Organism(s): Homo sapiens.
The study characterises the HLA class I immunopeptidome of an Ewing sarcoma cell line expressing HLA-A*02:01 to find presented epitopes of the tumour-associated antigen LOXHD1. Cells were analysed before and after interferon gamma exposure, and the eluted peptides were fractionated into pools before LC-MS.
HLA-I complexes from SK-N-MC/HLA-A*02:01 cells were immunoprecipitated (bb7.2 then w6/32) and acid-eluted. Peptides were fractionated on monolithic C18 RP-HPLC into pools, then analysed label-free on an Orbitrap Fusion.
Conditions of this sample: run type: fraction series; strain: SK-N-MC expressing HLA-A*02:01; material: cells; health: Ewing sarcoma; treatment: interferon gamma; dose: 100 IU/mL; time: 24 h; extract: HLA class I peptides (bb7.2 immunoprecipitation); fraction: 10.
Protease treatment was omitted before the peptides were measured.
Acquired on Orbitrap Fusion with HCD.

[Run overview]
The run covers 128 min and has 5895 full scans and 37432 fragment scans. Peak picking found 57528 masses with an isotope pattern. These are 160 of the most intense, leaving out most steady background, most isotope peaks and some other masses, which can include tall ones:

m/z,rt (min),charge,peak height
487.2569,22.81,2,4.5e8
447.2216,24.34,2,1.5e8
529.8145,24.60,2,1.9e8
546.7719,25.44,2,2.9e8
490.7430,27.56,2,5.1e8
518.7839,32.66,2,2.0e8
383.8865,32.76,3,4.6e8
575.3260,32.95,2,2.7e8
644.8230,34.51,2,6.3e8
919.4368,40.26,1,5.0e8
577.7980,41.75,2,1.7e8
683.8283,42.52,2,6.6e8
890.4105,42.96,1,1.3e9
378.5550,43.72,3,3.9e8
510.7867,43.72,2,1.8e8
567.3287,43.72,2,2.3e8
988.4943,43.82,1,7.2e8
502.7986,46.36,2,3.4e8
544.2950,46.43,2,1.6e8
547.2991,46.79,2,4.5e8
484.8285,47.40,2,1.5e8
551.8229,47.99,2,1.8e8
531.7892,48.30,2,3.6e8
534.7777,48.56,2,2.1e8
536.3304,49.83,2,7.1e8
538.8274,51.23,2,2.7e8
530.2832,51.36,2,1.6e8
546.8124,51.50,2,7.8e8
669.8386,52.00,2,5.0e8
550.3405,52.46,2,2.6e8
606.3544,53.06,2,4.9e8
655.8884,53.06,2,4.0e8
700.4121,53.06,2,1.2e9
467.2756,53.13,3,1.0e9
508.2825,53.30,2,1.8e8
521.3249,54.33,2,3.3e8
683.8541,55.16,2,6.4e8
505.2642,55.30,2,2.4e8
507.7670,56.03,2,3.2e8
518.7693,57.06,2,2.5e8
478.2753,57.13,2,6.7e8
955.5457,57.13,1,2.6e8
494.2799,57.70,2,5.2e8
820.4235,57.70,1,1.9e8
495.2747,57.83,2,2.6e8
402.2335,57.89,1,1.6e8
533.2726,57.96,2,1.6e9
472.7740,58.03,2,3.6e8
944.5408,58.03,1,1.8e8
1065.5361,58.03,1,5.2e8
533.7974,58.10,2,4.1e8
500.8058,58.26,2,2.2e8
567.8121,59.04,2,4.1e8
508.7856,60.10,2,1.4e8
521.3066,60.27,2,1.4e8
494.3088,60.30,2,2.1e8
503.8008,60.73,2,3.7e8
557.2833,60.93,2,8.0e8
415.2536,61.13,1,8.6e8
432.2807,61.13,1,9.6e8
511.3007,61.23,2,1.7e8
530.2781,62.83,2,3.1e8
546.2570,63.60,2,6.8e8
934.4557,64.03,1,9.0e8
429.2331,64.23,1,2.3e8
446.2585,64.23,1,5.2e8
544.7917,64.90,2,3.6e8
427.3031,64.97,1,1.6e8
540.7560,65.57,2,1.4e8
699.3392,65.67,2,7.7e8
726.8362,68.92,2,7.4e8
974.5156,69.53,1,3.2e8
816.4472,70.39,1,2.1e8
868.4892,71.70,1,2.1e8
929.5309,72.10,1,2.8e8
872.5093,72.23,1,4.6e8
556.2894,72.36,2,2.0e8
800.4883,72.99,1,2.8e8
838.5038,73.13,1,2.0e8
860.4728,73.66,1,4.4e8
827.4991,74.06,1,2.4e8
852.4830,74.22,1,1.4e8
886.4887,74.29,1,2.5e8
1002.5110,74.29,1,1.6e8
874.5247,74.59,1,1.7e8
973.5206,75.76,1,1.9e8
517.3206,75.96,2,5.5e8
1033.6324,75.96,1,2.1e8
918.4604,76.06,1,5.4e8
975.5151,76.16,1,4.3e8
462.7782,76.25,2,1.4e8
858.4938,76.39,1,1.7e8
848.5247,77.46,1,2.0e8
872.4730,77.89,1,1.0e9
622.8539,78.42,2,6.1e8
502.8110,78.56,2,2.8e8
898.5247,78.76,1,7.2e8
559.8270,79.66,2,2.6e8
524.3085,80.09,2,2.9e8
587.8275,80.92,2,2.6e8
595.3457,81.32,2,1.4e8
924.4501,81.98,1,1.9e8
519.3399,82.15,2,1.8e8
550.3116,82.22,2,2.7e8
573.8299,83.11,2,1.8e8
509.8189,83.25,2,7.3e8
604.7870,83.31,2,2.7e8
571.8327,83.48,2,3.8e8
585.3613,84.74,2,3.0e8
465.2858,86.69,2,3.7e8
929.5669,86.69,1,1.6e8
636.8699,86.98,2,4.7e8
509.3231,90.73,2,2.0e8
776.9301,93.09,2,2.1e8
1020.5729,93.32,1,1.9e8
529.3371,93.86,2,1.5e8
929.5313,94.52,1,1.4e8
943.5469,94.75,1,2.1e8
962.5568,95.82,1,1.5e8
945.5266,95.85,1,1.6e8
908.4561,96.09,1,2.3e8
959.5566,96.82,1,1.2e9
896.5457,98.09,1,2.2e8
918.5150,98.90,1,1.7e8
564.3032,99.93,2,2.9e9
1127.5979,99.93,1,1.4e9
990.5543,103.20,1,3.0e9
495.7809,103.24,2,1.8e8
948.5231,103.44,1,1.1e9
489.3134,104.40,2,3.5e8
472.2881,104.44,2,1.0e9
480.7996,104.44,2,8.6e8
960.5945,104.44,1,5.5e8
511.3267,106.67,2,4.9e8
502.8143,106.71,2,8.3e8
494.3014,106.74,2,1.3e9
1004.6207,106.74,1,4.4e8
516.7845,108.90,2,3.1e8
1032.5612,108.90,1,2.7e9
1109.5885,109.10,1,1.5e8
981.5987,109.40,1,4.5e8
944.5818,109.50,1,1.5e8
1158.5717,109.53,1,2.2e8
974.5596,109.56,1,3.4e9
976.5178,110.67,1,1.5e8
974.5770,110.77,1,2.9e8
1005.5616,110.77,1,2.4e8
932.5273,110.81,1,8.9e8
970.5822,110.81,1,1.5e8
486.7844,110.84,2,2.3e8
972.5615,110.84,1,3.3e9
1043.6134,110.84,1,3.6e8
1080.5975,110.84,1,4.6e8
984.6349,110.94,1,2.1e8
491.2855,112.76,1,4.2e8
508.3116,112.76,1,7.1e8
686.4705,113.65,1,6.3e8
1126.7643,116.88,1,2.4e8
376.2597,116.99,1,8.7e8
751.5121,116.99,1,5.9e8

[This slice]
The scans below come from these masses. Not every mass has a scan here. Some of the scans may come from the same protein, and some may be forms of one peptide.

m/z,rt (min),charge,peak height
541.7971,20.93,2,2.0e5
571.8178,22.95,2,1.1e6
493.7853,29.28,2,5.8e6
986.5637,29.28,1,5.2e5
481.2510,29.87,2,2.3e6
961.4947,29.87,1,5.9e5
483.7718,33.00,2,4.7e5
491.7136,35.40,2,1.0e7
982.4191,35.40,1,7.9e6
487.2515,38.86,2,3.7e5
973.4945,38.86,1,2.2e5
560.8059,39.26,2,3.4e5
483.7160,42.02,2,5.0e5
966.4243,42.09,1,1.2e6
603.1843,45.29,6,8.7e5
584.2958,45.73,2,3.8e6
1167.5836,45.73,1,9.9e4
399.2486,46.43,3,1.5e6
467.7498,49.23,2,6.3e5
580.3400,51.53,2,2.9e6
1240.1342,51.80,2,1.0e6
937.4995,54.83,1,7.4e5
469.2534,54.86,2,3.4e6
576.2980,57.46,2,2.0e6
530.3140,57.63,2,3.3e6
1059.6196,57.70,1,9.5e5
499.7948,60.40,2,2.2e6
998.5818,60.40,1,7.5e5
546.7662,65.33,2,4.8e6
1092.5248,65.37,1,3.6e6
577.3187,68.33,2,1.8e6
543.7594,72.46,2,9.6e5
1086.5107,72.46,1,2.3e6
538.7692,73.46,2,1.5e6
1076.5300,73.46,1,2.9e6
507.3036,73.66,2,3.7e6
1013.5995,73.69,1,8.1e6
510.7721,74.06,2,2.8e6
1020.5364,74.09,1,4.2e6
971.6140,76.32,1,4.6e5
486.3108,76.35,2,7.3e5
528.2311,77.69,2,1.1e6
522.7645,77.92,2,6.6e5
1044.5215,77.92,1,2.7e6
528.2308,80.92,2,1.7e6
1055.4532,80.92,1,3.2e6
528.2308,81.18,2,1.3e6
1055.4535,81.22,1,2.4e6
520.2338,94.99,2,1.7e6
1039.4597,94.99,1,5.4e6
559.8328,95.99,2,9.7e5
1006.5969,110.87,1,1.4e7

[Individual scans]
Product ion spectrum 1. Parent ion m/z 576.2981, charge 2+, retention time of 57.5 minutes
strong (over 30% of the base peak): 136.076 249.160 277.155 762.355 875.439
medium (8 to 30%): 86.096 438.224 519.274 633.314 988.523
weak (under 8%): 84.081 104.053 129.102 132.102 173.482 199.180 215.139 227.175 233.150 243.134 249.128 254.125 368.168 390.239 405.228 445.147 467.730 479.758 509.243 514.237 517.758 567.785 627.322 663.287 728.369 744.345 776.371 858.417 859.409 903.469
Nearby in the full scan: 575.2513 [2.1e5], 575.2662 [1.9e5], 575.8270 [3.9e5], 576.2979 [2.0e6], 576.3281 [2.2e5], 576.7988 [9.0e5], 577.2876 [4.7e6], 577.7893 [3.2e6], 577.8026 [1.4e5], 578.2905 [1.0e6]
Identified fragments: 249.128 y2, 405.228 y3, 762.355 y6, 875.439 y7, 438.224 y7²⁺, 988.523 y8, 277.155 b2, 390.239 b3, 903.469 b7, 517.758 b8²⁺, 744.345 y6-H2O, 858.417 y7-NH3, 509.243 b8-NH3²⁺, 249.160 a2, 567.785 parent-NH3²⁺, 199.180 int LL-CO, 215.139 int LE-CO, 227.175 int LL, 243.134 int LE, 514.237 int ENNR, 86.096 Imm-L/I, 104.053 Imm-M, 136.076 Imm-Y
Assignment: YLLENNRMV, near certain

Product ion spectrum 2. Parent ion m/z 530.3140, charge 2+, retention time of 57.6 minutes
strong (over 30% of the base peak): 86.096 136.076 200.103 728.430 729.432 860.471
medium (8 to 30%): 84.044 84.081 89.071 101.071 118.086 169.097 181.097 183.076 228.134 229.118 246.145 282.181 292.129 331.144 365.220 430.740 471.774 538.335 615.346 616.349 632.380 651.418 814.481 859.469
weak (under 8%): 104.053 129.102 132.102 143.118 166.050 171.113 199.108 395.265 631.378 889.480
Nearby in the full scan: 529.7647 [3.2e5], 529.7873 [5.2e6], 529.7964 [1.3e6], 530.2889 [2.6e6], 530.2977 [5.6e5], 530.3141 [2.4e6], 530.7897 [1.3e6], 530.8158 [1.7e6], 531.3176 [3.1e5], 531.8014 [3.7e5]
Identified fragments: 118.086 y1, 246.145 y2, 538.335 b5, 651.418 b6, 814.481 b7, 471.774 b8²⁺, 228.134 y2-H2O, 229.118 y2-NH3, 282.181 int PAI, 395.265 int PAIL, 84.044 Imm-Q-NH3, 84.081 Imm-K-NH3, 86.096 Imm-L/I, 101.071 Imm-Q, 136.076 Imm-Y
Assignment: KQPAILYQV, near certain

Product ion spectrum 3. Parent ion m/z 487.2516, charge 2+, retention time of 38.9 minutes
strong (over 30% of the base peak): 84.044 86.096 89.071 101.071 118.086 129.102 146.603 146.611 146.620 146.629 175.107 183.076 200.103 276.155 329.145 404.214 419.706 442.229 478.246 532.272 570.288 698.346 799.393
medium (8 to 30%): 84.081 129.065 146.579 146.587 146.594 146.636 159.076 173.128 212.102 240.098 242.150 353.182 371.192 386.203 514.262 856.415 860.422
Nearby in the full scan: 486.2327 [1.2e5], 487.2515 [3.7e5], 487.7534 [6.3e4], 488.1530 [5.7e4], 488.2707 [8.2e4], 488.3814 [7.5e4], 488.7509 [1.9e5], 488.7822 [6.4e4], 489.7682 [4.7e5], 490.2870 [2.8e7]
Identified fragments: 118.086 y1, 175.107 y2, 276.155 y3, 404.214 y4, 532.272 y5, 200.103 b2, 329.145 b3, 442.229 b4, 570.288 b5, 698.346 b6, 799.393 b7, 856.415 b8, 386.203 y4-H2O, 514.262 y5-H2O, 183.076 b2-NH3, 478.246 parent-H2O²⁺, 159.076 int TG, 242.150 int LQ, 353.182 int QEL-H2O, 371.192 int QEL, 84.044 Imm-E-H2O, 86.096 Imm-L/I, 101.071 Imm-Q
Assignment: AQELQQTGV, near certain

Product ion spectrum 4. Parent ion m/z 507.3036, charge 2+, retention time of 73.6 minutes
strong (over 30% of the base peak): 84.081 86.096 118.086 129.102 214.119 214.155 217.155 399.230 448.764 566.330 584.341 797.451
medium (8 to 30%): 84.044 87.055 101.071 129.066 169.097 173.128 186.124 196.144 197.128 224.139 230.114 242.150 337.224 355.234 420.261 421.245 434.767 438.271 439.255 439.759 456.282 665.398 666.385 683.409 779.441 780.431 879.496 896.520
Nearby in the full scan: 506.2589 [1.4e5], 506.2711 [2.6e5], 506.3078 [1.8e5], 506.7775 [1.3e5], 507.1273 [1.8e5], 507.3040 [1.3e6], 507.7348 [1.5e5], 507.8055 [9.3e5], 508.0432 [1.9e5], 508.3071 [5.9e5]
Identified fragments: 118.086 y1, 217.155 y2, 242.150 b2, 355.234 b3, 456.282 b4, 584.341 b5, 683.409 b6, 797.451 b7, 896.520 b8, 224.139 b2-H2O, 337.224 b3-H2O, 438.271 b4-H2O, 439.255 b4-NH3, 566.330 b5-H2O, 665.398 b6-H2O, 666.385 b6-NH3, 779.441 b7-H2O, 780.431 b7-NH3, 879.496 b8-NH3, 101.071 a1, 214.155 a2, 186.124 int VN-CO, 214.119 int VN, 230.114 int TQ, 84.044 Imm-Q-NH3, 86.096 Imm-L/I, 87.055 Imm-N
Assignment: QILTQVNVV, near certain

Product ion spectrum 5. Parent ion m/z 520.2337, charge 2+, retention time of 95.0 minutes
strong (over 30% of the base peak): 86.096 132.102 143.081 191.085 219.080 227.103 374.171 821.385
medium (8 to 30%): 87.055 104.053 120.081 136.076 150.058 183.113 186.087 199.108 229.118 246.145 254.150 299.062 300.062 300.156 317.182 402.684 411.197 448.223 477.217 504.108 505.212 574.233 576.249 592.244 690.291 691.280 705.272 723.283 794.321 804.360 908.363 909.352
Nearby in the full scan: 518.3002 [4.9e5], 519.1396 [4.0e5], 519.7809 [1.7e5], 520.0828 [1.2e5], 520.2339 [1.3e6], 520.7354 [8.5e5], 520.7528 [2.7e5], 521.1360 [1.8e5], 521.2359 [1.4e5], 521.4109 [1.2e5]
Identified fragments: 132.102 y1, 246.145 y2, 317.182 y3, 448.223 y4, 821.385 y7, 219.080 b2, 592.244 b5, 723.283 b6, 794.321 b7, 908.363 b8, 229.118 y2-NH3, 300.156 y3-NH3, 804.360 y7-NH3, 574.233 b5-H2O, 705.272 b6-H2O, 191.085 a2, 186.087 int AN, 199.108 int PE-CO, 227.103 int PE, 374.171 int PEF, 505.212 int MPEF, 576.249 int PEFMA, 690.291 int PEFMAN, 86.096 Imm-L/I, 87.055 Imm-N, 104.053 Imm-M, 120.081 Imm-F
Assignment: SMPEFMANL, near certain

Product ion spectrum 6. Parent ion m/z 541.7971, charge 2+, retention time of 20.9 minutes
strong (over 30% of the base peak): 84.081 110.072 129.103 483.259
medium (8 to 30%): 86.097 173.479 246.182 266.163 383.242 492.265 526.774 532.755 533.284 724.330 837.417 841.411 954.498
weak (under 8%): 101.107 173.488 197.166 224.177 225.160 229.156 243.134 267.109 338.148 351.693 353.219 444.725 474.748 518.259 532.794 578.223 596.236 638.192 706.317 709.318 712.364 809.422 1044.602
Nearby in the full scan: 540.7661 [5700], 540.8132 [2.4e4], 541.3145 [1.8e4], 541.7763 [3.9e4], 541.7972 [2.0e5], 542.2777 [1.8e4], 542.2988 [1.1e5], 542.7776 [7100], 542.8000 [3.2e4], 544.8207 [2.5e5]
Identified fragments: 246.182 y2, 383.242 y3, 712.364 y6, 841.411 y7, 954.498 y8, 837.417 b7, 483.259 b8²⁺, 229.156 y2-NH3, 224.177 b2-H2O, 225.160 b2-NH3, 353.219 b3-H2O, 474.748 b8-NH3²⁺, 101.107 a1, 809.422 a7, 532.794 parent-H2O²⁺, 533.284 parent-NH3²⁺, 338.148 int AEH, 84.081 Imm-K-NH3, 86.097 Imm-L/I, 110.072 Imm-H
Assignment: KLEEAEHKV, near certain

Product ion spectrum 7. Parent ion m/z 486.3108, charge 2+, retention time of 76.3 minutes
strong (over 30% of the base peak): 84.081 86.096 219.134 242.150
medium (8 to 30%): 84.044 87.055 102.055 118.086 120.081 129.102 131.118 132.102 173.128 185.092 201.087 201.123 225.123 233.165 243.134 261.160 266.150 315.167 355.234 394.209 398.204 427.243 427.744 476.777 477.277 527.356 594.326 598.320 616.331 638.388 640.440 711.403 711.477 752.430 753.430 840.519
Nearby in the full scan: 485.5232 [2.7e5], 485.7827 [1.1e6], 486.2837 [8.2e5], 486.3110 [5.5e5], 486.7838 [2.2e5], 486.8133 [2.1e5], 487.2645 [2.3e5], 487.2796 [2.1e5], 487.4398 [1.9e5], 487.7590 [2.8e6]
Identified fragments: 132.102 y1, 527.356 b5, 640.440 b6, 711.477 b7, 840.519 b8, 243.134 y2-H2O, 84.044 Imm-E-H2O, 84.081 Imm-K-NH3, 86.096 Imm-L/I, 102.055 Imm-E
Assignment: KVVSIIAEL, near certain

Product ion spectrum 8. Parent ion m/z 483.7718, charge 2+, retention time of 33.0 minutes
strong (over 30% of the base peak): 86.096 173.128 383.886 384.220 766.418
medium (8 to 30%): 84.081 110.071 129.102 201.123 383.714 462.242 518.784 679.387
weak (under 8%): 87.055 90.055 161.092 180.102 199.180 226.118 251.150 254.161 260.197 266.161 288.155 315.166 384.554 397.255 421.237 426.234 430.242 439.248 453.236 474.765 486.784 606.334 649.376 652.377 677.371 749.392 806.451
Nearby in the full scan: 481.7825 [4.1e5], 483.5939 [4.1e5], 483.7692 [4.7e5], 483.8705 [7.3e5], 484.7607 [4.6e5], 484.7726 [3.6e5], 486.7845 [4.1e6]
Identified fragments: 90.055 y1, 161.092 y2, 426.234 y5, 679.387 y7, 766.418 y8, 383.714 y8²⁺, 201.123 b2, 288.155 b3, 806.451 b8, 439.248 b9²⁺, 749.392 y8-NH3, 430.242 b9-H2O²⁺, 173.128 a2, 474.765 parent-H2O²⁺, 254.161 int PR, 86.096 Imm-L/I
Assignment: SLSPRPPAAA, near certain

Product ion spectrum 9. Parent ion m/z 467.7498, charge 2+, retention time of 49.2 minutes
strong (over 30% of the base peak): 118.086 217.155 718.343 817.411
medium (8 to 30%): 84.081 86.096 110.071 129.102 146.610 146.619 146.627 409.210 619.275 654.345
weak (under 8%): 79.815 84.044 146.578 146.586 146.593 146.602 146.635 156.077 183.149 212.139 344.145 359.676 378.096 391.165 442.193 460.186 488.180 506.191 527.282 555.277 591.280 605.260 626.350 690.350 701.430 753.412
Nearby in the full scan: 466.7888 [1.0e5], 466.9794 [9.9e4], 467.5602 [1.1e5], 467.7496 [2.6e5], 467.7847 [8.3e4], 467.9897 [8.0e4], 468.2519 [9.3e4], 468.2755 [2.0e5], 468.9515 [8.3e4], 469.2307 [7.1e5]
Identified fragments: 118.086 y1, 217.155 y2, 391.165 b3, 506.191 b4, 619.275 b5, 718.343 b6, 359.676 b6²⁺, 817.411 b7, 409.210 b7²⁺, 212.139 b2-CH4SO, 442.193 b4-CH4SO, 488.180 b4-H2O, 555.277 b5-CH4SO, 654.345 b6-CH4SO, 753.412 b7-CH4SO, 591.280 a5, 690.350 a6, 344.145 int DDI, 378.096 int M[+15.9949]DD, 84.081 Imm-K-NH3, 86.096 Imm-L/I
Assignment: KM[+15.9949]DDIVVV, near certain

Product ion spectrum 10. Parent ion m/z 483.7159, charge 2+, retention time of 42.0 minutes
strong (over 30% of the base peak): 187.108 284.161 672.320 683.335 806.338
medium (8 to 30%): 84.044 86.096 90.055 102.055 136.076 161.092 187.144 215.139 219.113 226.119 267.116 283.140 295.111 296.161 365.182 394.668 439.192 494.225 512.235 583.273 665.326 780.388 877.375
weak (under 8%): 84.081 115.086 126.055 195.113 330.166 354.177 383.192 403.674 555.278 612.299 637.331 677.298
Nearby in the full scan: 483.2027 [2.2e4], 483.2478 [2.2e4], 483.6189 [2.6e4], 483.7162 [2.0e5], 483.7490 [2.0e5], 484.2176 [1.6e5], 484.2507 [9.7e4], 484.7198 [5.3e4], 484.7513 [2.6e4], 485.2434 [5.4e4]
Identified fragments: 90.055 y1, 161.092 y2, 672.320 y7, 295.111 b2, 677.298 b6, 806.338 b7, 877.375 b8, 267.116 a2, 296.161 int PPT, 383.192 int PPTS, 512.235 int PPTSE, 583.273 int PPTSEA, 84.044 Imm-E-H2O, 102.055 Imm-E, 136.076 Imm-Y
Assignment: YMPPTSEAA, near certain
Likely co-fragmented peptide: TLDPQGAPPA, 2+, precursor 483.75. Ions: 187.108 y2, 215.139 b2, 284.161 y3, 330.166 b3, 555.278 b5, 612.299 b6, 637.331 y7, 683.335 b7, 780.388 b8

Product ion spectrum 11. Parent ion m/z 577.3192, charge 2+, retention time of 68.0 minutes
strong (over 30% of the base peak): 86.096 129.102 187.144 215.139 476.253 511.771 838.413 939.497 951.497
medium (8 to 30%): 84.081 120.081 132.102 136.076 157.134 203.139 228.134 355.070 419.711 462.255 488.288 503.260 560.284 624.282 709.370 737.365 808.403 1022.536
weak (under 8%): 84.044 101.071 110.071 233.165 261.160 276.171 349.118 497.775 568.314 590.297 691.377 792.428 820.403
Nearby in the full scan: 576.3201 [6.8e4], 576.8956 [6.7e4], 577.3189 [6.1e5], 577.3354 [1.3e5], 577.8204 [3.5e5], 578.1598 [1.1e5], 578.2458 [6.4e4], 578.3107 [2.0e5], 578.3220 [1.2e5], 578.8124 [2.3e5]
Identified fragments: 132.102 y1, 203.139 y2, 792.428 y7, 939.497 y8, 215.139 b2, 691.377 b6, 838.413 b7, 419.711 b7²⁺, 951.497 b8, 476.253 b8²⁺, 1022.536 b9, 511.771 b9²⁺, 820.403 b7-H2O, 503.260 b9-NH3²⁺, 187.144 a2, 568.314 parent-H2O²⁺, 233.165 int LF-CO, 261.160 int LF, 276.171 int FK, 349.118 int NSM[+15.9949], 84.081 Imm-K-NH3, 86.096 Imm-L/I, 120.081 Imm-F
Assignment: TLFKNSM[+15.9949]IAL, near certain

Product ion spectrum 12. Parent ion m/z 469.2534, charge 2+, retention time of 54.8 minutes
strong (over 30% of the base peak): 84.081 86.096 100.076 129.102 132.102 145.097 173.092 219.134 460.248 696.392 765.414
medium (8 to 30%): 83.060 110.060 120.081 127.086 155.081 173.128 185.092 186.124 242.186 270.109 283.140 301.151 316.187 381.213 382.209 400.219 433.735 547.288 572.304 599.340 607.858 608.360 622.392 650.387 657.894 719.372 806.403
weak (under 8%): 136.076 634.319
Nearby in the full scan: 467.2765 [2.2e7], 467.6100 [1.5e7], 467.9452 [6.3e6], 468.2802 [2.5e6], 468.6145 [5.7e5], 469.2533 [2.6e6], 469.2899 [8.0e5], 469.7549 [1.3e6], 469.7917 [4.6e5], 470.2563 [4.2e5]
Identified fragments: 132.102 y1, 219.134 y2, 650.387 y6, 765.414 y7, 433.735 y8²⁺, 173.092 b2, 572.304 b6, 719.372 b7, 806.403 b8, 155.081 b2-H2O, 270.109 b3-H2O, 145.097 a2, 460.248 parent-H2O²⁺, 186.124 int GK, 301.151 int DGK, 400.219 int DGKV, 84.081 Imm-K-NH3, 86.096 Imm-L/I, 120.081 Imm-F
Assignment: ATDGKVFSI, near certain
Likely co-fragmented peptide: KIPPVSPSI, 2+, precursor 469.29. Ions: 242.186 b2, 316.187 y3, 599.340 y6, 622.392 b6, 696.392 y7

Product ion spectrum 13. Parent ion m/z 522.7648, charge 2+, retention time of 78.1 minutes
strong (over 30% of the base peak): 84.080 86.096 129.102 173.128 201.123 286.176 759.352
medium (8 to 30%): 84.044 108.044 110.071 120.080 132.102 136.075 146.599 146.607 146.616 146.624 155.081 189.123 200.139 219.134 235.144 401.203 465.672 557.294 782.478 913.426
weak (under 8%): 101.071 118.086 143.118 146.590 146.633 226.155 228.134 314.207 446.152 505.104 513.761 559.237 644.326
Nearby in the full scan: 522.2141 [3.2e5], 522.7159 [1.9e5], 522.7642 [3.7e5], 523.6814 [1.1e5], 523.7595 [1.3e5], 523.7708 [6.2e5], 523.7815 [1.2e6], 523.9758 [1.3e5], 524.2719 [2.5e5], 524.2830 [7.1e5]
Identified fragments: 132.102 y1, 189.123 y2, 286.176 y3, 401.203 y4, 201.123 b2, 314.207 b3, 557.294 b5, 644.326 b6, 759.352 b7, 913.426 b9, 173.128 a2, 513.761 parent-H2O²⁺, 155.081 int PG, 446.152 int DQSD, 84.044 Imm-Q-NH3, 86.096 Imm-L/I, 101.071 Imm-Q
Assignment: SLLDQSDPGL, near certain

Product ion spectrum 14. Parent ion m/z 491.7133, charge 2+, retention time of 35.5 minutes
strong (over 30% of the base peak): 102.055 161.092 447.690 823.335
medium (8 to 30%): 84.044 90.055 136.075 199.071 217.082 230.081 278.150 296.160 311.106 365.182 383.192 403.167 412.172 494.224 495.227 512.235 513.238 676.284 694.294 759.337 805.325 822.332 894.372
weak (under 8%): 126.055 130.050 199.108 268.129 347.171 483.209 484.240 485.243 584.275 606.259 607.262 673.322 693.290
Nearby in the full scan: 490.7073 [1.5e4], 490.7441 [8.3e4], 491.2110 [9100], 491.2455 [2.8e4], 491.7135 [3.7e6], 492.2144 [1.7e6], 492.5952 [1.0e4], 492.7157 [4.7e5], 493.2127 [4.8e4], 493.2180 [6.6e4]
Against scan 10, the neutral mass is about 15.99 Da heavier. Shared peaks include scan 10's y1 and y2. Moved by the same mass: that scan's b2 to 311.106, b6 to 693.290, b7 to 822.332.
Identified fragments: 90.055 y1, 161.092 y2, 311.106 b2, 606.259 b5, 693.290 b6, 822.332 b7, 278.150 int PPT-H2O, 296.160 int PPT, 383.192 int PPTS, 512.235 int PPTSE, 84.044 Imm-E-H2O, 102.055 Imm-E, 136.075 Imm-Y
Assignment: YM[+15.9949]PPTSEAA, near certain

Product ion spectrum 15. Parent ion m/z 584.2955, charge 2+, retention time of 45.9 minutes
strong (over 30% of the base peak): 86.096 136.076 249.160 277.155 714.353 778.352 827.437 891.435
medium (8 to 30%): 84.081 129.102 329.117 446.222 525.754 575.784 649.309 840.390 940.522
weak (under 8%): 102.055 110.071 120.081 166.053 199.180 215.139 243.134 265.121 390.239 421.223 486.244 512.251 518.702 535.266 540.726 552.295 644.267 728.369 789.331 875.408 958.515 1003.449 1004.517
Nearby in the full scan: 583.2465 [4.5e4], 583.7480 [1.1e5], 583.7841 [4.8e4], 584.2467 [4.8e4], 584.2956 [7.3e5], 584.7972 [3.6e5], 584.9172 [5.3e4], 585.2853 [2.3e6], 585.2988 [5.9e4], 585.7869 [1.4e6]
Compared with scan 1, the neutral mass is about 15.99 Da heavier. Shared peaks include that scan's b2 and b3. Moved by the same mass, divided by the ion's charge: scan 1's b8²⁺ to 525.754, y2 to 265.121, y3 to 421.223, y6 to 778.352, y7 to 891.435.
Identified fragments: 265.121 y2, 421.223 y3, 535.266 y4, 649.309 y5, 778.352 y6, 891.435 y7, 446.222 y7²⁺, 1004.517 y8, 277.155 b2, 390.239 b3, 525.754 b8²⁺, 714.353 y6-CH4SO, 827.437 y7-CH4SO, 940.522 y8-CH4SO, 249.160 a2, 552.295 parent-CH4SO²⁺, 575.784 parent-NH3²⁺, 215.139 int LE-CO, 243.134 int LE, 86.096 Imm-L/I, 102.055 Imm-E, 136.076 Imm-Y
Assignment: YLLENNRM[+15.9949]V, near certain

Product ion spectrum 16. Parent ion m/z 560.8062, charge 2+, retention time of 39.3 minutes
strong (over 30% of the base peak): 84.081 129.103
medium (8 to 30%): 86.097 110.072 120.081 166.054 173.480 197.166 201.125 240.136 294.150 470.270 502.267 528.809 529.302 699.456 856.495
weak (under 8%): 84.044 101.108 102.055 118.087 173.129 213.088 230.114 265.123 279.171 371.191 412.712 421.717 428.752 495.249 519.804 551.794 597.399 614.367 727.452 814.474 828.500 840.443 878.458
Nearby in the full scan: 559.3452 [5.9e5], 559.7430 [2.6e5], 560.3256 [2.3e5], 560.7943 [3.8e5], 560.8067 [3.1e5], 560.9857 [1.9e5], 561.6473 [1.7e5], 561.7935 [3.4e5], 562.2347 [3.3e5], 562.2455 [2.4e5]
Identified fragments: 118.087 y1, 265.123 y2, 614.367 b5, 727.452 b6, 856.495 b7, 428.752 b7²⁺, 502.267 b8²⁺, 201.125 y2-CH4SO, 101.108 a1, 699.456 a6, 828.500 a7, 528.809 parent-CH4SO²⁺, 84.044 Imm-E-H2O, 84.081 Imm-K-NH3, 86.097 Imm-L/I, 102.055 Imm-E
Assignment: KLRSELEM[+15.9949]V, near certain

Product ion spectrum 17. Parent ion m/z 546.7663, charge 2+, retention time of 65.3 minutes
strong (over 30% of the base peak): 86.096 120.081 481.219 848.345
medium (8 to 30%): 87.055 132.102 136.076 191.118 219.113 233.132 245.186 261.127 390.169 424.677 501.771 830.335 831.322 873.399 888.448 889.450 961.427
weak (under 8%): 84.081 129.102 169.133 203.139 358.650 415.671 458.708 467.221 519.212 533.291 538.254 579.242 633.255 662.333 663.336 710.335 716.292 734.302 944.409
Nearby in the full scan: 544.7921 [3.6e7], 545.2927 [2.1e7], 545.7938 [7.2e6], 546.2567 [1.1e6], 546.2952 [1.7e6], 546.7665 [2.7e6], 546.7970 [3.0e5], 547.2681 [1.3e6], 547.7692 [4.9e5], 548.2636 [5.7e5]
Identified fragments: 132.102 y1, 245.186 y2, 261.127 b2, 390.169 b3, 519.212 b4, 633.255 b5, 734.302 b6, 848.345 b7, 961.427 b8, 716.292 b6-H2O, 830.335 b7-H2O, 831.322 b7-NH3, 944.409 b8-NH3, 233.132 a2, 538.254 parent-NH3²⁺, 86.096 Imm-L/I, 87.055 Imm-N
Assignment: M[+15.9949]LEENTNIL, near certain

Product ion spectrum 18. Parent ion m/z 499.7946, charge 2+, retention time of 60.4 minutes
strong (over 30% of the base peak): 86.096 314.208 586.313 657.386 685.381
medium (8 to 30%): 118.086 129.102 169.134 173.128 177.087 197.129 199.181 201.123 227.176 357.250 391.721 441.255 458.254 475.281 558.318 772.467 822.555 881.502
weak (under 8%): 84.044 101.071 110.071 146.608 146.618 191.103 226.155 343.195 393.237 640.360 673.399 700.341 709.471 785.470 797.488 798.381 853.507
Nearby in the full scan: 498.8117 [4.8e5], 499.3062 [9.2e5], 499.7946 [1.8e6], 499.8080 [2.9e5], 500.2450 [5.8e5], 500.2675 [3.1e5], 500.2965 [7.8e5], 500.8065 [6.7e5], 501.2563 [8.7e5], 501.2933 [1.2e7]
Identified fragments: 118.086 y1, 314.208 y3, 458.254 b4, 586.313 b5, 685.381 b6, 343.195 b6²⁺, 391.721 b7²⁺, 881.502 b8, 441.255 b8²⁺, 558.318 a5, 657.386 a6, 853.507 a8, 84.044 Imm-Q-NH3, 101.071 Imm-Q
Assignment: RVAMQVPVV, near certain
Likely co-fragmented peptide: IIVGRGIISA, 2+, precursor 499.82. Ions: 177.087 y2, 227.176 b2, 673.399 y7, 709.471 b7, 772.467 y8, 822.555 b8

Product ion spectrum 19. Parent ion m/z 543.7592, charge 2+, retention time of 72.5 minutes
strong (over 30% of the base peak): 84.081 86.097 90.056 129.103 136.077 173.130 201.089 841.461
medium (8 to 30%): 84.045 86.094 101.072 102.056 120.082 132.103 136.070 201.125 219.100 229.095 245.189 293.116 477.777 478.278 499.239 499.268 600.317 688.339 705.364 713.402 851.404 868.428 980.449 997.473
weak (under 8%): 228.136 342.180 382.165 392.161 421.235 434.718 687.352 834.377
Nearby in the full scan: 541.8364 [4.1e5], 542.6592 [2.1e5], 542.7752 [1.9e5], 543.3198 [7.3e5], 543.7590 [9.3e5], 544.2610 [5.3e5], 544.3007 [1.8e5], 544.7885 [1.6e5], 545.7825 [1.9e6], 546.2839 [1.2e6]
Identified fragments: 90.056 y1, 219.100 y2, 382.165 y3, 201.125 b2, 705.364 b6, 868.428 b7, 997.473 b8, 201.089 y2-H2O, 687.352 b6-H2O, 688.339 b6-NH3, 851.404 b7-NH3, 980.449 b8-NH3, 173.130 a2, 228.136 int LN, 229.095 int NN, 293.116 int YE, 342.180 int LNN, 392.161 int NNY, 84.045 Imm-E-H2O, 86.097 Imm-L/I, 102.056 Imm-E, 136.077 Imm-Y
Assignment: SLLNNYYEA, near certain

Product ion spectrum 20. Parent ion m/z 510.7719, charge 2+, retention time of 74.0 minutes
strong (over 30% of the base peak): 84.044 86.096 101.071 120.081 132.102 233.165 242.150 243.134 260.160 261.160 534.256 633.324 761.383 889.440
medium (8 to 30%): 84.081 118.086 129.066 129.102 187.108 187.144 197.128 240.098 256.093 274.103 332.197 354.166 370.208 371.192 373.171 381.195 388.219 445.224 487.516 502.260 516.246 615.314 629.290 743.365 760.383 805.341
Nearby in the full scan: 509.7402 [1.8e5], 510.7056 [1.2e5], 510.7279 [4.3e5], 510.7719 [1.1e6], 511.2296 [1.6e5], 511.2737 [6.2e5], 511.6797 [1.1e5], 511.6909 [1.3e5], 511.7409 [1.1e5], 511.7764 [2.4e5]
Identified fragments: 132.102 y1, 260.160 y2, 388.219 y3, 760.383 y7, 261.160 b2, 332.197 b3, 534.256 b5, 633.324 b6, 761.383 b7, 889.440 b8, 242.150 y2-H2O, 243.134 y2-NH3, 370.208 y3-H2O, 371.192 y3-NH3, 516.246 b5-H2O, 615.314 b6-H2O, 743.365 b7-H2O, 233.165 a2, 502.260 parent-NH3²⁺, 256.093 int ASD-H2O, 274.103 int ASD, 373.171 int ASDV, 84.044 Imm-Q-NH3, 86.096 Imm-L/I, 101.071 Imm-Q, 120.081 Imm-F
Assignment: FLASDVQQL, near certain

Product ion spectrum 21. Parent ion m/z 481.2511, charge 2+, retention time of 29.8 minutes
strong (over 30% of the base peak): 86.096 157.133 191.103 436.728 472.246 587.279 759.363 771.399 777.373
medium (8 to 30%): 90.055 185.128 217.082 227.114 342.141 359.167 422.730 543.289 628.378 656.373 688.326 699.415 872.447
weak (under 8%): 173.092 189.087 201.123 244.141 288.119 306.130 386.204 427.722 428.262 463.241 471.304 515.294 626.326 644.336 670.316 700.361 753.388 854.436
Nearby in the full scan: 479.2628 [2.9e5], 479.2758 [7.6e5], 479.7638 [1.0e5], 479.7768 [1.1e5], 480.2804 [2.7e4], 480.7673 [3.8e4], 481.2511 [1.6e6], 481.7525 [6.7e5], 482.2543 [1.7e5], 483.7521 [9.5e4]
Identified fragments: 90.055 y1, 191.103 y2, 306.130 y3, 777.373 y7, 185.128 b2, 428.262 b4, 543.289 b5, 656.373 b6, 771.399 b7, 386.204 b7²⁺, 872.447 b8, 436.728 b8²⁺, 173.092 y2-H2O, 288.119 y3-H2O, 759.363 y7-H2O, 753.388 b7-H2O, 854.436 b8-H2O, 427.722 b8-H2O²⁺, 157.133 a2, 515.294 a5, 628.378 a6, 472.246 parent-H2O²⁺, 189.087 int DT-CO, 201.123 int IS, 217.082 int DT, 244.141 int SR, 359.167 int SRD, 86.096 Imm-L/I
Assignment: AISRDIDTA, near certain

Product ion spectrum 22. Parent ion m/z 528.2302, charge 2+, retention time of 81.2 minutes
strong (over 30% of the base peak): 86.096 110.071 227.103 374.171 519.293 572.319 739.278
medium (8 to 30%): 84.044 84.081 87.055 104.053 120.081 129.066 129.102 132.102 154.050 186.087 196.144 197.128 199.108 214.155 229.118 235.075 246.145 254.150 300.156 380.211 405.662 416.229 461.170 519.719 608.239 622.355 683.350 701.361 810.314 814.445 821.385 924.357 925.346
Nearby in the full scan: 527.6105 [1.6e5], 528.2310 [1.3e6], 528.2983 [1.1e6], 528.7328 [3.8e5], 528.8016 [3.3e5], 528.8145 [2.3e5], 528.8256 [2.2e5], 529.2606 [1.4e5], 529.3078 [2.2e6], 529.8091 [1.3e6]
Relative to scan 5, the neutral mass is about 15.99 Da heavier. Shared peaks include scan 5's y1, y2 and y7. Shifted by that mass: scan 5's b2 to 235.075, b5 to 608.239, b6 to 739.278, b7 to 810.314, b8 to 924.357.
Identified fragments: 132.102 y1, 246.145 y2, 821.385 y7, 235.075 b2, 461.170 b4, 608.239 b5, 739.278 b6, 810.314 b7, 924.357 b8, 229.118 y2-NH3, 300.156 y3-NH3, 519.719 parent-NH3²⁺, 186.087 int AN, 199.108 int PE-CO, 227.103 int PE, 374.171 int PEF, 84.044 Imm-E-H2O, 86.096 Imm-L/I, 87.055 Imm-N, 104.053 Imm-M, 120.081 Imm-F
Assignment: SM[+15.9949]PEFMANL, near certain

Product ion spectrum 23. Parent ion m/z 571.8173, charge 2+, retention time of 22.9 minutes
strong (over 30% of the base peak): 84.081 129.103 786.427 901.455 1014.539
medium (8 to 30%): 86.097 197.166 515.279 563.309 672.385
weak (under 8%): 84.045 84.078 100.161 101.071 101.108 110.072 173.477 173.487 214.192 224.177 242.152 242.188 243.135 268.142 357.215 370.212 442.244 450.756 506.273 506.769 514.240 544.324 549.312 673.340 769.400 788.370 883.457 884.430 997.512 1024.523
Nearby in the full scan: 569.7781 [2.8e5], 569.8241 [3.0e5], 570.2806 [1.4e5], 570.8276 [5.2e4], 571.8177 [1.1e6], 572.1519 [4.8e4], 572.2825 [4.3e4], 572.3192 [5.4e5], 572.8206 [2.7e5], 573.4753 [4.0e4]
Identified fragments: 544.324 y4, 672.385 y5, 786.427 y6, 901.455 y7, 1014.539 y8, 242.188 b2, 357.215 b3, 442.244 b7²⁺, 506.273 b8²⁺, 242.152 y2-H2O, 243.135 y2-NH3, 370.212 y3-H2O, 769.400 y6-NH3, 884.430 y7-NH3, 997.512 y8-NH3, 224.177 b2-H2O, 101.108 a1, 214.192 a2, 563.309 parent-NH3²⁺, 514.240 int DNQR, 84.045 Imm-Q-NH3, 84.081 Imm-K-NH3, 86.097 Imm-L/I, 101.071 Imm-Q
Assignment: KIDNQRQQL, near certain

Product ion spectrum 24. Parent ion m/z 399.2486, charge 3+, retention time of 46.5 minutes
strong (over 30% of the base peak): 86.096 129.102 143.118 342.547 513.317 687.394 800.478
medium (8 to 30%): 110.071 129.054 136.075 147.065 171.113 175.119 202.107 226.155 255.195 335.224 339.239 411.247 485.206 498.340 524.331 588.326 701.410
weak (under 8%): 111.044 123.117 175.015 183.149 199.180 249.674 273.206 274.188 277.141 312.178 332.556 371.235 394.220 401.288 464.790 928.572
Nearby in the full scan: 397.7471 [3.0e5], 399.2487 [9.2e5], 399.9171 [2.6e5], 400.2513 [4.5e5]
Identified fragments: 274.188 y2, 411.247 y3, 524.331 y4, 687.394 y5, 800.478 y6, 928.572 y7, 464.790 y7²⁺, 513.317 y8²⁺, 342.547 y8³⁺, 171.113 b2, 394.220 y3-NH3, 143.118 a2, 226.155 int PK, 339.239 int LPK, 86.096 Imm-L/I, 110.071 Imm-H, 136.075 Imm-Y
Assignment: GLPKIYIHRV, near certain

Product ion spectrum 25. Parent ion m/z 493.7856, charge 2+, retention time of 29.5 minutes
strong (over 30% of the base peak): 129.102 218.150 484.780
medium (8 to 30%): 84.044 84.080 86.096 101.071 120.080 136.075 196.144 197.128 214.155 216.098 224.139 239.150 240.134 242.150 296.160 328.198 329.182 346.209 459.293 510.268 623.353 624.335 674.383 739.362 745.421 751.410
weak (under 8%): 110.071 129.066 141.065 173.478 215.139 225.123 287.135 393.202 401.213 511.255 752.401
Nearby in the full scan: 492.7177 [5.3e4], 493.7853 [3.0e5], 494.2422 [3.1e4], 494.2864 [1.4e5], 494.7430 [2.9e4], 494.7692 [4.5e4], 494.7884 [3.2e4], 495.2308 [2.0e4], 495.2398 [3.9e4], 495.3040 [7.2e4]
Identified fragments: 218.150 y2, 346.209 y3, 459.293 y4, 674.383 y6, 745.421 y7, 242.150 b2, 328.198 y3-H2O, 329.182 y3-NH3, 224.139 b2-H2O, 225.123 b2-NH3, 296.160 b3-NH3, 510.268 b5-H2O, 511.255 b5-NH3, 623.353 b6-H2O, 624.335 b6-NH3, 751.410 b7-H2O, 752.401 b7-NH3, 101.071 a1, 214.155 a2, 484.780 parent-H2O²⁺, 216.098 int SQ, 287.135 int ASQ, 84.044 Imm-Q-NH3, 84.080 Imm-K-NH3, 86.096 Imm-L/I
Assignment: QLASQIQKA, near certain

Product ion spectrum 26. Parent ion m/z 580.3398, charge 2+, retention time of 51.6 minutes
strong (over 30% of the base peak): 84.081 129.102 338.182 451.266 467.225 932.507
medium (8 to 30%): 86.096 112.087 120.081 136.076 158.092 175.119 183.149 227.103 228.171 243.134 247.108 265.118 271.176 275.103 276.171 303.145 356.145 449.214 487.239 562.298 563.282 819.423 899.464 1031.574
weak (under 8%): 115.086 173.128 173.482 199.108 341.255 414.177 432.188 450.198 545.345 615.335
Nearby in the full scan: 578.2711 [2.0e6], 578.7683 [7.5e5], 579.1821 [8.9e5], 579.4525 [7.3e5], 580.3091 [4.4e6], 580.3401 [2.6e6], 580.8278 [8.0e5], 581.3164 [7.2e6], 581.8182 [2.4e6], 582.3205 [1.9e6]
Identified fragments: 487.239 y4, 615.335 y5, 819.423 y7, 932.507 y8, 1031.574 y9, 228.171 b2, 341.255 b3, 545.345 b5, 243.134 y2-H2O, 84.081 Imm-K-NH3, 86.096 Imm-L/I, 120.081 Imm-F
Assignment: KVIGFKPEEI, near certain

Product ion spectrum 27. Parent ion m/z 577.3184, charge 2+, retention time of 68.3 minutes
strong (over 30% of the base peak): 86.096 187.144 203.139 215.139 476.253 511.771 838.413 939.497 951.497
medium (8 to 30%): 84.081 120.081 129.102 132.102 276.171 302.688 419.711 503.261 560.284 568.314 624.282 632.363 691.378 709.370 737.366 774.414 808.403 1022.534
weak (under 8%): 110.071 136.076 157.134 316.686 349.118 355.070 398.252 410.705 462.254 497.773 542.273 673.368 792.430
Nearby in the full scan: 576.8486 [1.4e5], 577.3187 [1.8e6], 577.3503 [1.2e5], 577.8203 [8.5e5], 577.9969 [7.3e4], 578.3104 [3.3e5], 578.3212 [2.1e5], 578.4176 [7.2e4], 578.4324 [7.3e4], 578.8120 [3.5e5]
The same precursor as scan 11 and at about the same time. Shared peaks include that scan's b8, b8²⁺, b9, b9²⁺, y1, y2, y7 and y8.
Identified fragments: 132.102 y1, 203.139 y2, 792.430 y7, 939.497 y8, 215.139 b2, 691.378 b6, 838.413 b7, 419.711 b7²⁺, 951.497 b8, 476.253 b8²⁺, 1022.534 b9, 511.771 b9²⁺, 774.414 y7-H2O, 673.368 b6-H2O, 410.705 b7-H2O²⁺, 503.261 b9-NH3²⁺, 187.144 a2, 568.314 parent-H2O²⁺, 276.171 int FK, 349.118 int NSM[+15.9949], 84.081 Imm-K-NH3, 86.096 Imm-L/I, 120.081 Imm-F
Assignment: TLFKNSM[+15.9949]IAL, near certain

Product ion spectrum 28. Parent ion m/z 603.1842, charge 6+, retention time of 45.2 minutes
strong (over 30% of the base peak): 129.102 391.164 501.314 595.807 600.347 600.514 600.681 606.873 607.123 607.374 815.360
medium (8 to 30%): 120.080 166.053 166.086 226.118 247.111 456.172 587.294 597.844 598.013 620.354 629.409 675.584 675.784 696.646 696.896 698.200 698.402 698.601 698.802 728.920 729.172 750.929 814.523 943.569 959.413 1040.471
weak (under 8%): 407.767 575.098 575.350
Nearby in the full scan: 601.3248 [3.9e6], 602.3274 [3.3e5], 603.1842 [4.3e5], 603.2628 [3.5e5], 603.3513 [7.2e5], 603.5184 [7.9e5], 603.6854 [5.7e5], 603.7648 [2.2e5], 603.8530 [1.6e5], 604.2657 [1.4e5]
Identified fragments: -
Assignment: no confident match

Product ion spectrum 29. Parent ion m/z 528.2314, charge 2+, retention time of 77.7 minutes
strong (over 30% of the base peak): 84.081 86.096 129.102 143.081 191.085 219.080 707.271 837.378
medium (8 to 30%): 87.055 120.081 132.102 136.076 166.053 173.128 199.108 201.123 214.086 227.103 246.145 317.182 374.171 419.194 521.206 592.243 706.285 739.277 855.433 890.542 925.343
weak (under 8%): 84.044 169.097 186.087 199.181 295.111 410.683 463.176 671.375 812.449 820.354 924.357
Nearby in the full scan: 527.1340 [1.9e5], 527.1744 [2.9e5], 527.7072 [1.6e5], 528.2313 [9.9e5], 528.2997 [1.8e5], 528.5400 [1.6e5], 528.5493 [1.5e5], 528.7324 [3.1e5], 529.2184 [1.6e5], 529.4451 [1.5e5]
The same precursor as scan 22, but 4 min earlier. A modification may sit on another residue here, which would move the fragments between the two sites. The peaks in common include scan 22's b6, b8, y1 and y2.
Identified fragments: 132.102 y1, 246.145 y2, 317.182 y3, 837.378 y7, 219.080 b2, 592.243 b5, 739.277 b6, 924.357 b8, 820.354 y7-NH3, 191.085 a2, 186.087 int AN, 199.108 int PE-CO, 227.103 int PE, 295.111 int FM[+15.9949], 374.171 int PEF, 521.206 int PEFM[+15.9949], 706.285 int PEFM[+15.9949]AN, 84.044 Imm-E-H2O, 86.096 Imm-L/I, 87.055 Imm-N, 120.081 Imm-F
Assignment: SMPEFM[+15.9949]ANL, near certain

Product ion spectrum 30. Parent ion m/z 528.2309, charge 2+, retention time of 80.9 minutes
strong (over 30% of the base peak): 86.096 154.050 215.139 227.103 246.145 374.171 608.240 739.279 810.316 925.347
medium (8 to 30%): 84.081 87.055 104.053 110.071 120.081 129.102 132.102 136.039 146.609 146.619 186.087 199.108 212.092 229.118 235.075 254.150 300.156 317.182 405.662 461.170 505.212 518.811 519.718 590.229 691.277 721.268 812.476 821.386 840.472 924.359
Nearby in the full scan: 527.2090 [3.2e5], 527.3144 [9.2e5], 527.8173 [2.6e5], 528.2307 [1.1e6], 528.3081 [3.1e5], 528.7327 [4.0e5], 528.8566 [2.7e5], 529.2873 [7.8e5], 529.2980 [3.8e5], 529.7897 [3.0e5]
Same precursor as scan 29, but 3 min later. A modification may sit on another residue here, which would move the fragments between the two sites. Shared peaks include that scan's b6, b8, y1, y2 and y3.
Identified fragments: 132.102 y1, 246.145 y2, 317.182 y3, 821.386 y7, 235.075 b2, 461.170 b4, 608.240 b5, 739.279 b6, 810.316 b7, 924.359 b8, 229.118 y2-NH3, 300.156 y3-NH3, 590.229 b5-H2O, 721.268 b6-H2O, 519.718 parent-NH3²⁺, 186.087 int AN, 199.108 int PE-CO, 227.103 int PE, 374.171 int PEF, 505.212 int PEFM, 86.096 Imm-L/I, 87.055 Imm-N, 104.053 Imm-M, 120.081 Imm-F
Assignment: SM[+15.9949]PEFMANL, near certain

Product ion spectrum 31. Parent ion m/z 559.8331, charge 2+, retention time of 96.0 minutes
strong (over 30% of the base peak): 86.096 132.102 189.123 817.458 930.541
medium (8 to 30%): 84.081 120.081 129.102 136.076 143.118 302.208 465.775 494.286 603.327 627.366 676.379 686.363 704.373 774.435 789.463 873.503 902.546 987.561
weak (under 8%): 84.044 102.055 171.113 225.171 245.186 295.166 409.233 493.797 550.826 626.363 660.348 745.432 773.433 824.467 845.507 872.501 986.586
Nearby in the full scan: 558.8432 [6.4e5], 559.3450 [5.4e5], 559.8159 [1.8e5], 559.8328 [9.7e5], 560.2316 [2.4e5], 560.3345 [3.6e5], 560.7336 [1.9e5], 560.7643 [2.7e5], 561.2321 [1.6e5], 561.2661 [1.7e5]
Identified fragments: 132.102 y1, 189.123 y2, 302.208 y3, 603.327 b5, 704.373 b6, 817.458 b7, 409.233 b7²⁺, 930.541 b8, 465.775 b8²⁺, 987.561 b9, 494.286 b9²⁺, 171.113 y2-H2O, 627.366 y6-H2O, 686.363 b6-H2O, 676.379 a6, 789.463 a7, 902.546 a8, 550.826 parent-H2O²⁺, 84.044 Imm-E-H2O, 86.096 Imm-L/I, 102.055 Imm-E, 120.081 Imm-F
Assignment: RLFGETILGL, near certain

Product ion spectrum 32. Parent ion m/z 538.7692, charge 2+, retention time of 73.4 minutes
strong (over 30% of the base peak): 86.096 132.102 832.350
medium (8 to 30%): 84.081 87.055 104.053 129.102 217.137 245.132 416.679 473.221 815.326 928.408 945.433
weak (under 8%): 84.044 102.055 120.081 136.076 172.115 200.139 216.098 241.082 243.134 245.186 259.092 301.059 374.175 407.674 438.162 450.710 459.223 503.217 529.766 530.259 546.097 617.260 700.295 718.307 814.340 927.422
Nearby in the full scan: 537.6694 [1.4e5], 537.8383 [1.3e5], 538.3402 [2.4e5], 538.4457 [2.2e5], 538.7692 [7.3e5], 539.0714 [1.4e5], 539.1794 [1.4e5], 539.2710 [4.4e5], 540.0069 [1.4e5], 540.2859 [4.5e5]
Relative to scan 17, the neutral mass is about 15.99 Da lighter. Shared peaks include that scan's y1 and y2. Shifted by that mass: scan 17's b2 to 245.132, b3 to 374.175, b4 to 503.217, b5 to 617.260, b6 to 718.307.
Identified fragments: 132.102 y1, 245.186 y2, 245.132 b2, 374.175 b3, 503.217 b4, 617.260 b5, 718.307 b6, 832.350 b7, 945.433 b8, 700.295 b6-H2O, 814.340 b7-H2O, 815.326 b7-NH3, 927.422 b8-H2O, 928.408 b8-NH3, 217.137 a2, 529.766 parent-H2O²⁺, 530.259 parent-NH3²⁺, 216.098 int NT, 241.082 int EE-H2O, 243.134 int LE, 259.092 int EE, 84.044 Imm-E-H2O, 86.096 Imm-L/I, 87.055 Imm-N, 102.055 Imm-E, 104.053 Imm-M
Assignment: MLEENTNIL, near certain

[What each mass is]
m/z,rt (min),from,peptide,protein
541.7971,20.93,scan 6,KLEEAEHKV,CUX1
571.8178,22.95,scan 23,KIDNQRQQL,TMOD3 (or a close relative)
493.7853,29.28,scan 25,QLASQIQKA,CUX1
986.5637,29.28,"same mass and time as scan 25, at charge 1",QLASQIQKA,CUX1
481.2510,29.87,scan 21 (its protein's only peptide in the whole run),AISRDIDTA,ATP5MC2 (or a close relative) (rests on one peptide)
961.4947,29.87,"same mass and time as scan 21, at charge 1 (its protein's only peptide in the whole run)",AISRDIDTA,ATP5MC2 (or a close relative) (rests on one peptide)
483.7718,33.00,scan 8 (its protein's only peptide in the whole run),SLSPRPPAAA,CNNM1 (rests on one peptide)
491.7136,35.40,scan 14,YM[+15.9949]PPTSEAA,TAPBP
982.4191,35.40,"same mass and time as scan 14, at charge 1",YM[+15.9949]PPTSEAA,TAPBP
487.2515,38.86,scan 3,AQELQQTGV,LAMB2
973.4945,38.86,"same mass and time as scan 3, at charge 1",AQELQQTGV,LAMB2
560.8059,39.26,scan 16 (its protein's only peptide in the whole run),KLRSELEM[+15.9949]V,TOM1 (rests on one peptide)
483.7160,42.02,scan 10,YMPPTSEAA,TAPBP
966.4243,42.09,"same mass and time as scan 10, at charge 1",YMPPTSEAA,TAPBP
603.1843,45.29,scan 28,unknown,-
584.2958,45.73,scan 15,YLLENNRM[+15.9949]V,ZMYM3
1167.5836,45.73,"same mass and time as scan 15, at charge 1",YLLENNRM[+15.9949]V,ZMYM3
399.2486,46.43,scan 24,GLPKIYIHRV,DDX49
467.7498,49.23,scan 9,KM[+15.9949]DDIVVV,BORCS5
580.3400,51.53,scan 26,KVIGFKPEEI,MYO1D
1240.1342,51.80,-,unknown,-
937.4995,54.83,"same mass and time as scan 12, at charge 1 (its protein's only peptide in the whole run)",ATDGKVFSI,PHF20L1 (rests on one peptide)
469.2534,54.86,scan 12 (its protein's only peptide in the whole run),ATDGKVFSI,PHF20L1 (rests on one peptide)
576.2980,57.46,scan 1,YLLENNRMV,ZMYM3
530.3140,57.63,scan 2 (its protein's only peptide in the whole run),KQPAILYQV,WNK3 (rests on one peptide)
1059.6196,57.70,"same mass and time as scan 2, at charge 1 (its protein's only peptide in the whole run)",KQPAILYQV,WNK3 (rests on one peptide)
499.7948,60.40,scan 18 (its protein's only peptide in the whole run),RVAMQVPVV,ELF2 (rests on one peptide)
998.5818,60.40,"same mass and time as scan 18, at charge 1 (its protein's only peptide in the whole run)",RVAMQVPVV,ELF2 (rests on one peptide)
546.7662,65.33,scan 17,M[+15.9949]LEENTNIL,TMOD3
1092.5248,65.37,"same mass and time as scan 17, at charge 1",M[+15.9949]LEENTNIL,TMOD3
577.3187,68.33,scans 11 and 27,TLFKNSM[+15.9949]IAL,MYO1D
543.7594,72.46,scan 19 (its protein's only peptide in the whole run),SLLNNYYEA,APOL3 (rests on one peptide)
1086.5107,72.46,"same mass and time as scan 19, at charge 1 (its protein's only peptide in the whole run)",SLLNNYYEA,APOL3 (rests on one peptide)
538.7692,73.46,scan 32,MLEENTNIL,TMOD3
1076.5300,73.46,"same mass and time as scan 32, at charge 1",MLEENTNIL,TMOD3
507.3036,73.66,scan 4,QILTQVNVV,DDX49
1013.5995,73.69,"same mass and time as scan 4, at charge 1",QILTQVNVV,DDX49
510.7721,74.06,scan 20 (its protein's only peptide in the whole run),FLASDVQQL,DEF8 (rests on one peptide)
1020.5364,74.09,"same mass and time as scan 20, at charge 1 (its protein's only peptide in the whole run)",FLASDVQQL,DEF8 (rests on one peptide)
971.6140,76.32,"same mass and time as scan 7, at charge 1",KVVSIIAEL,MYO1D
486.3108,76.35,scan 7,KVVSIIAEL,MYO1D
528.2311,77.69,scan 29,SMPEFM[+15.9949]ANL,MYO1D
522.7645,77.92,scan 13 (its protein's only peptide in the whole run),SLLDQSDPGL,TRAF4 (rests on one peptide)
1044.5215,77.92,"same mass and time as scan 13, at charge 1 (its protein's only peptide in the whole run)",SLLDQSDPGL,TRAF4 (rests on one peptide)
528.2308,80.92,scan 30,SM[+15.9949]PEFMANL,MYO1D
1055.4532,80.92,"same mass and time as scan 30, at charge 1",SM[+15.9949]PEFMANL,MYO1D
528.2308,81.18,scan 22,SM[+15.9949]PEFMANL,MYO1D
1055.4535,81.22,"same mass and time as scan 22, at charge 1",SM[+15.9949]PEFMANL,MYO1D
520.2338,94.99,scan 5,SMPEFMANL,MYO1D
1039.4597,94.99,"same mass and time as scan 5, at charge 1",SMPEFMANL,MYO1D
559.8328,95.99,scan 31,RLFGETILGL,CUX1
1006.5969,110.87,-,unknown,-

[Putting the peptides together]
- Scans 4 and 24: 2 peptides of Probable ATP-dependent RNA helicase DDX49 (DDX49, Q9Y6V7). These scans cover residues 327-336 and 383-391 of its 483 residues.
- Scans 5, 7, 11, 22, 26, 27, 29 and 30: 4 peptides of Unconventional myosin-Id (MYO1D, O94832). These scans cover residues 21-29, 255-264, 295-303 and 566-575 of its 1006 residues.
- Scans 6, 25 and 31: 3 peptides of Homeobox protein cut-like 1 (CUX1, P39880). These scans cover residues 189-197, 265-273 and 1147-1156 of its 1505 residues.
- Scans 17, 23 and 32: 2 peptides of Tropomodulin-3 (TMOD3, Q9NYL9). These scans cover residues 289-297 and 308-316 of its 352 residues. 1 of the peptides could also come from a close relative.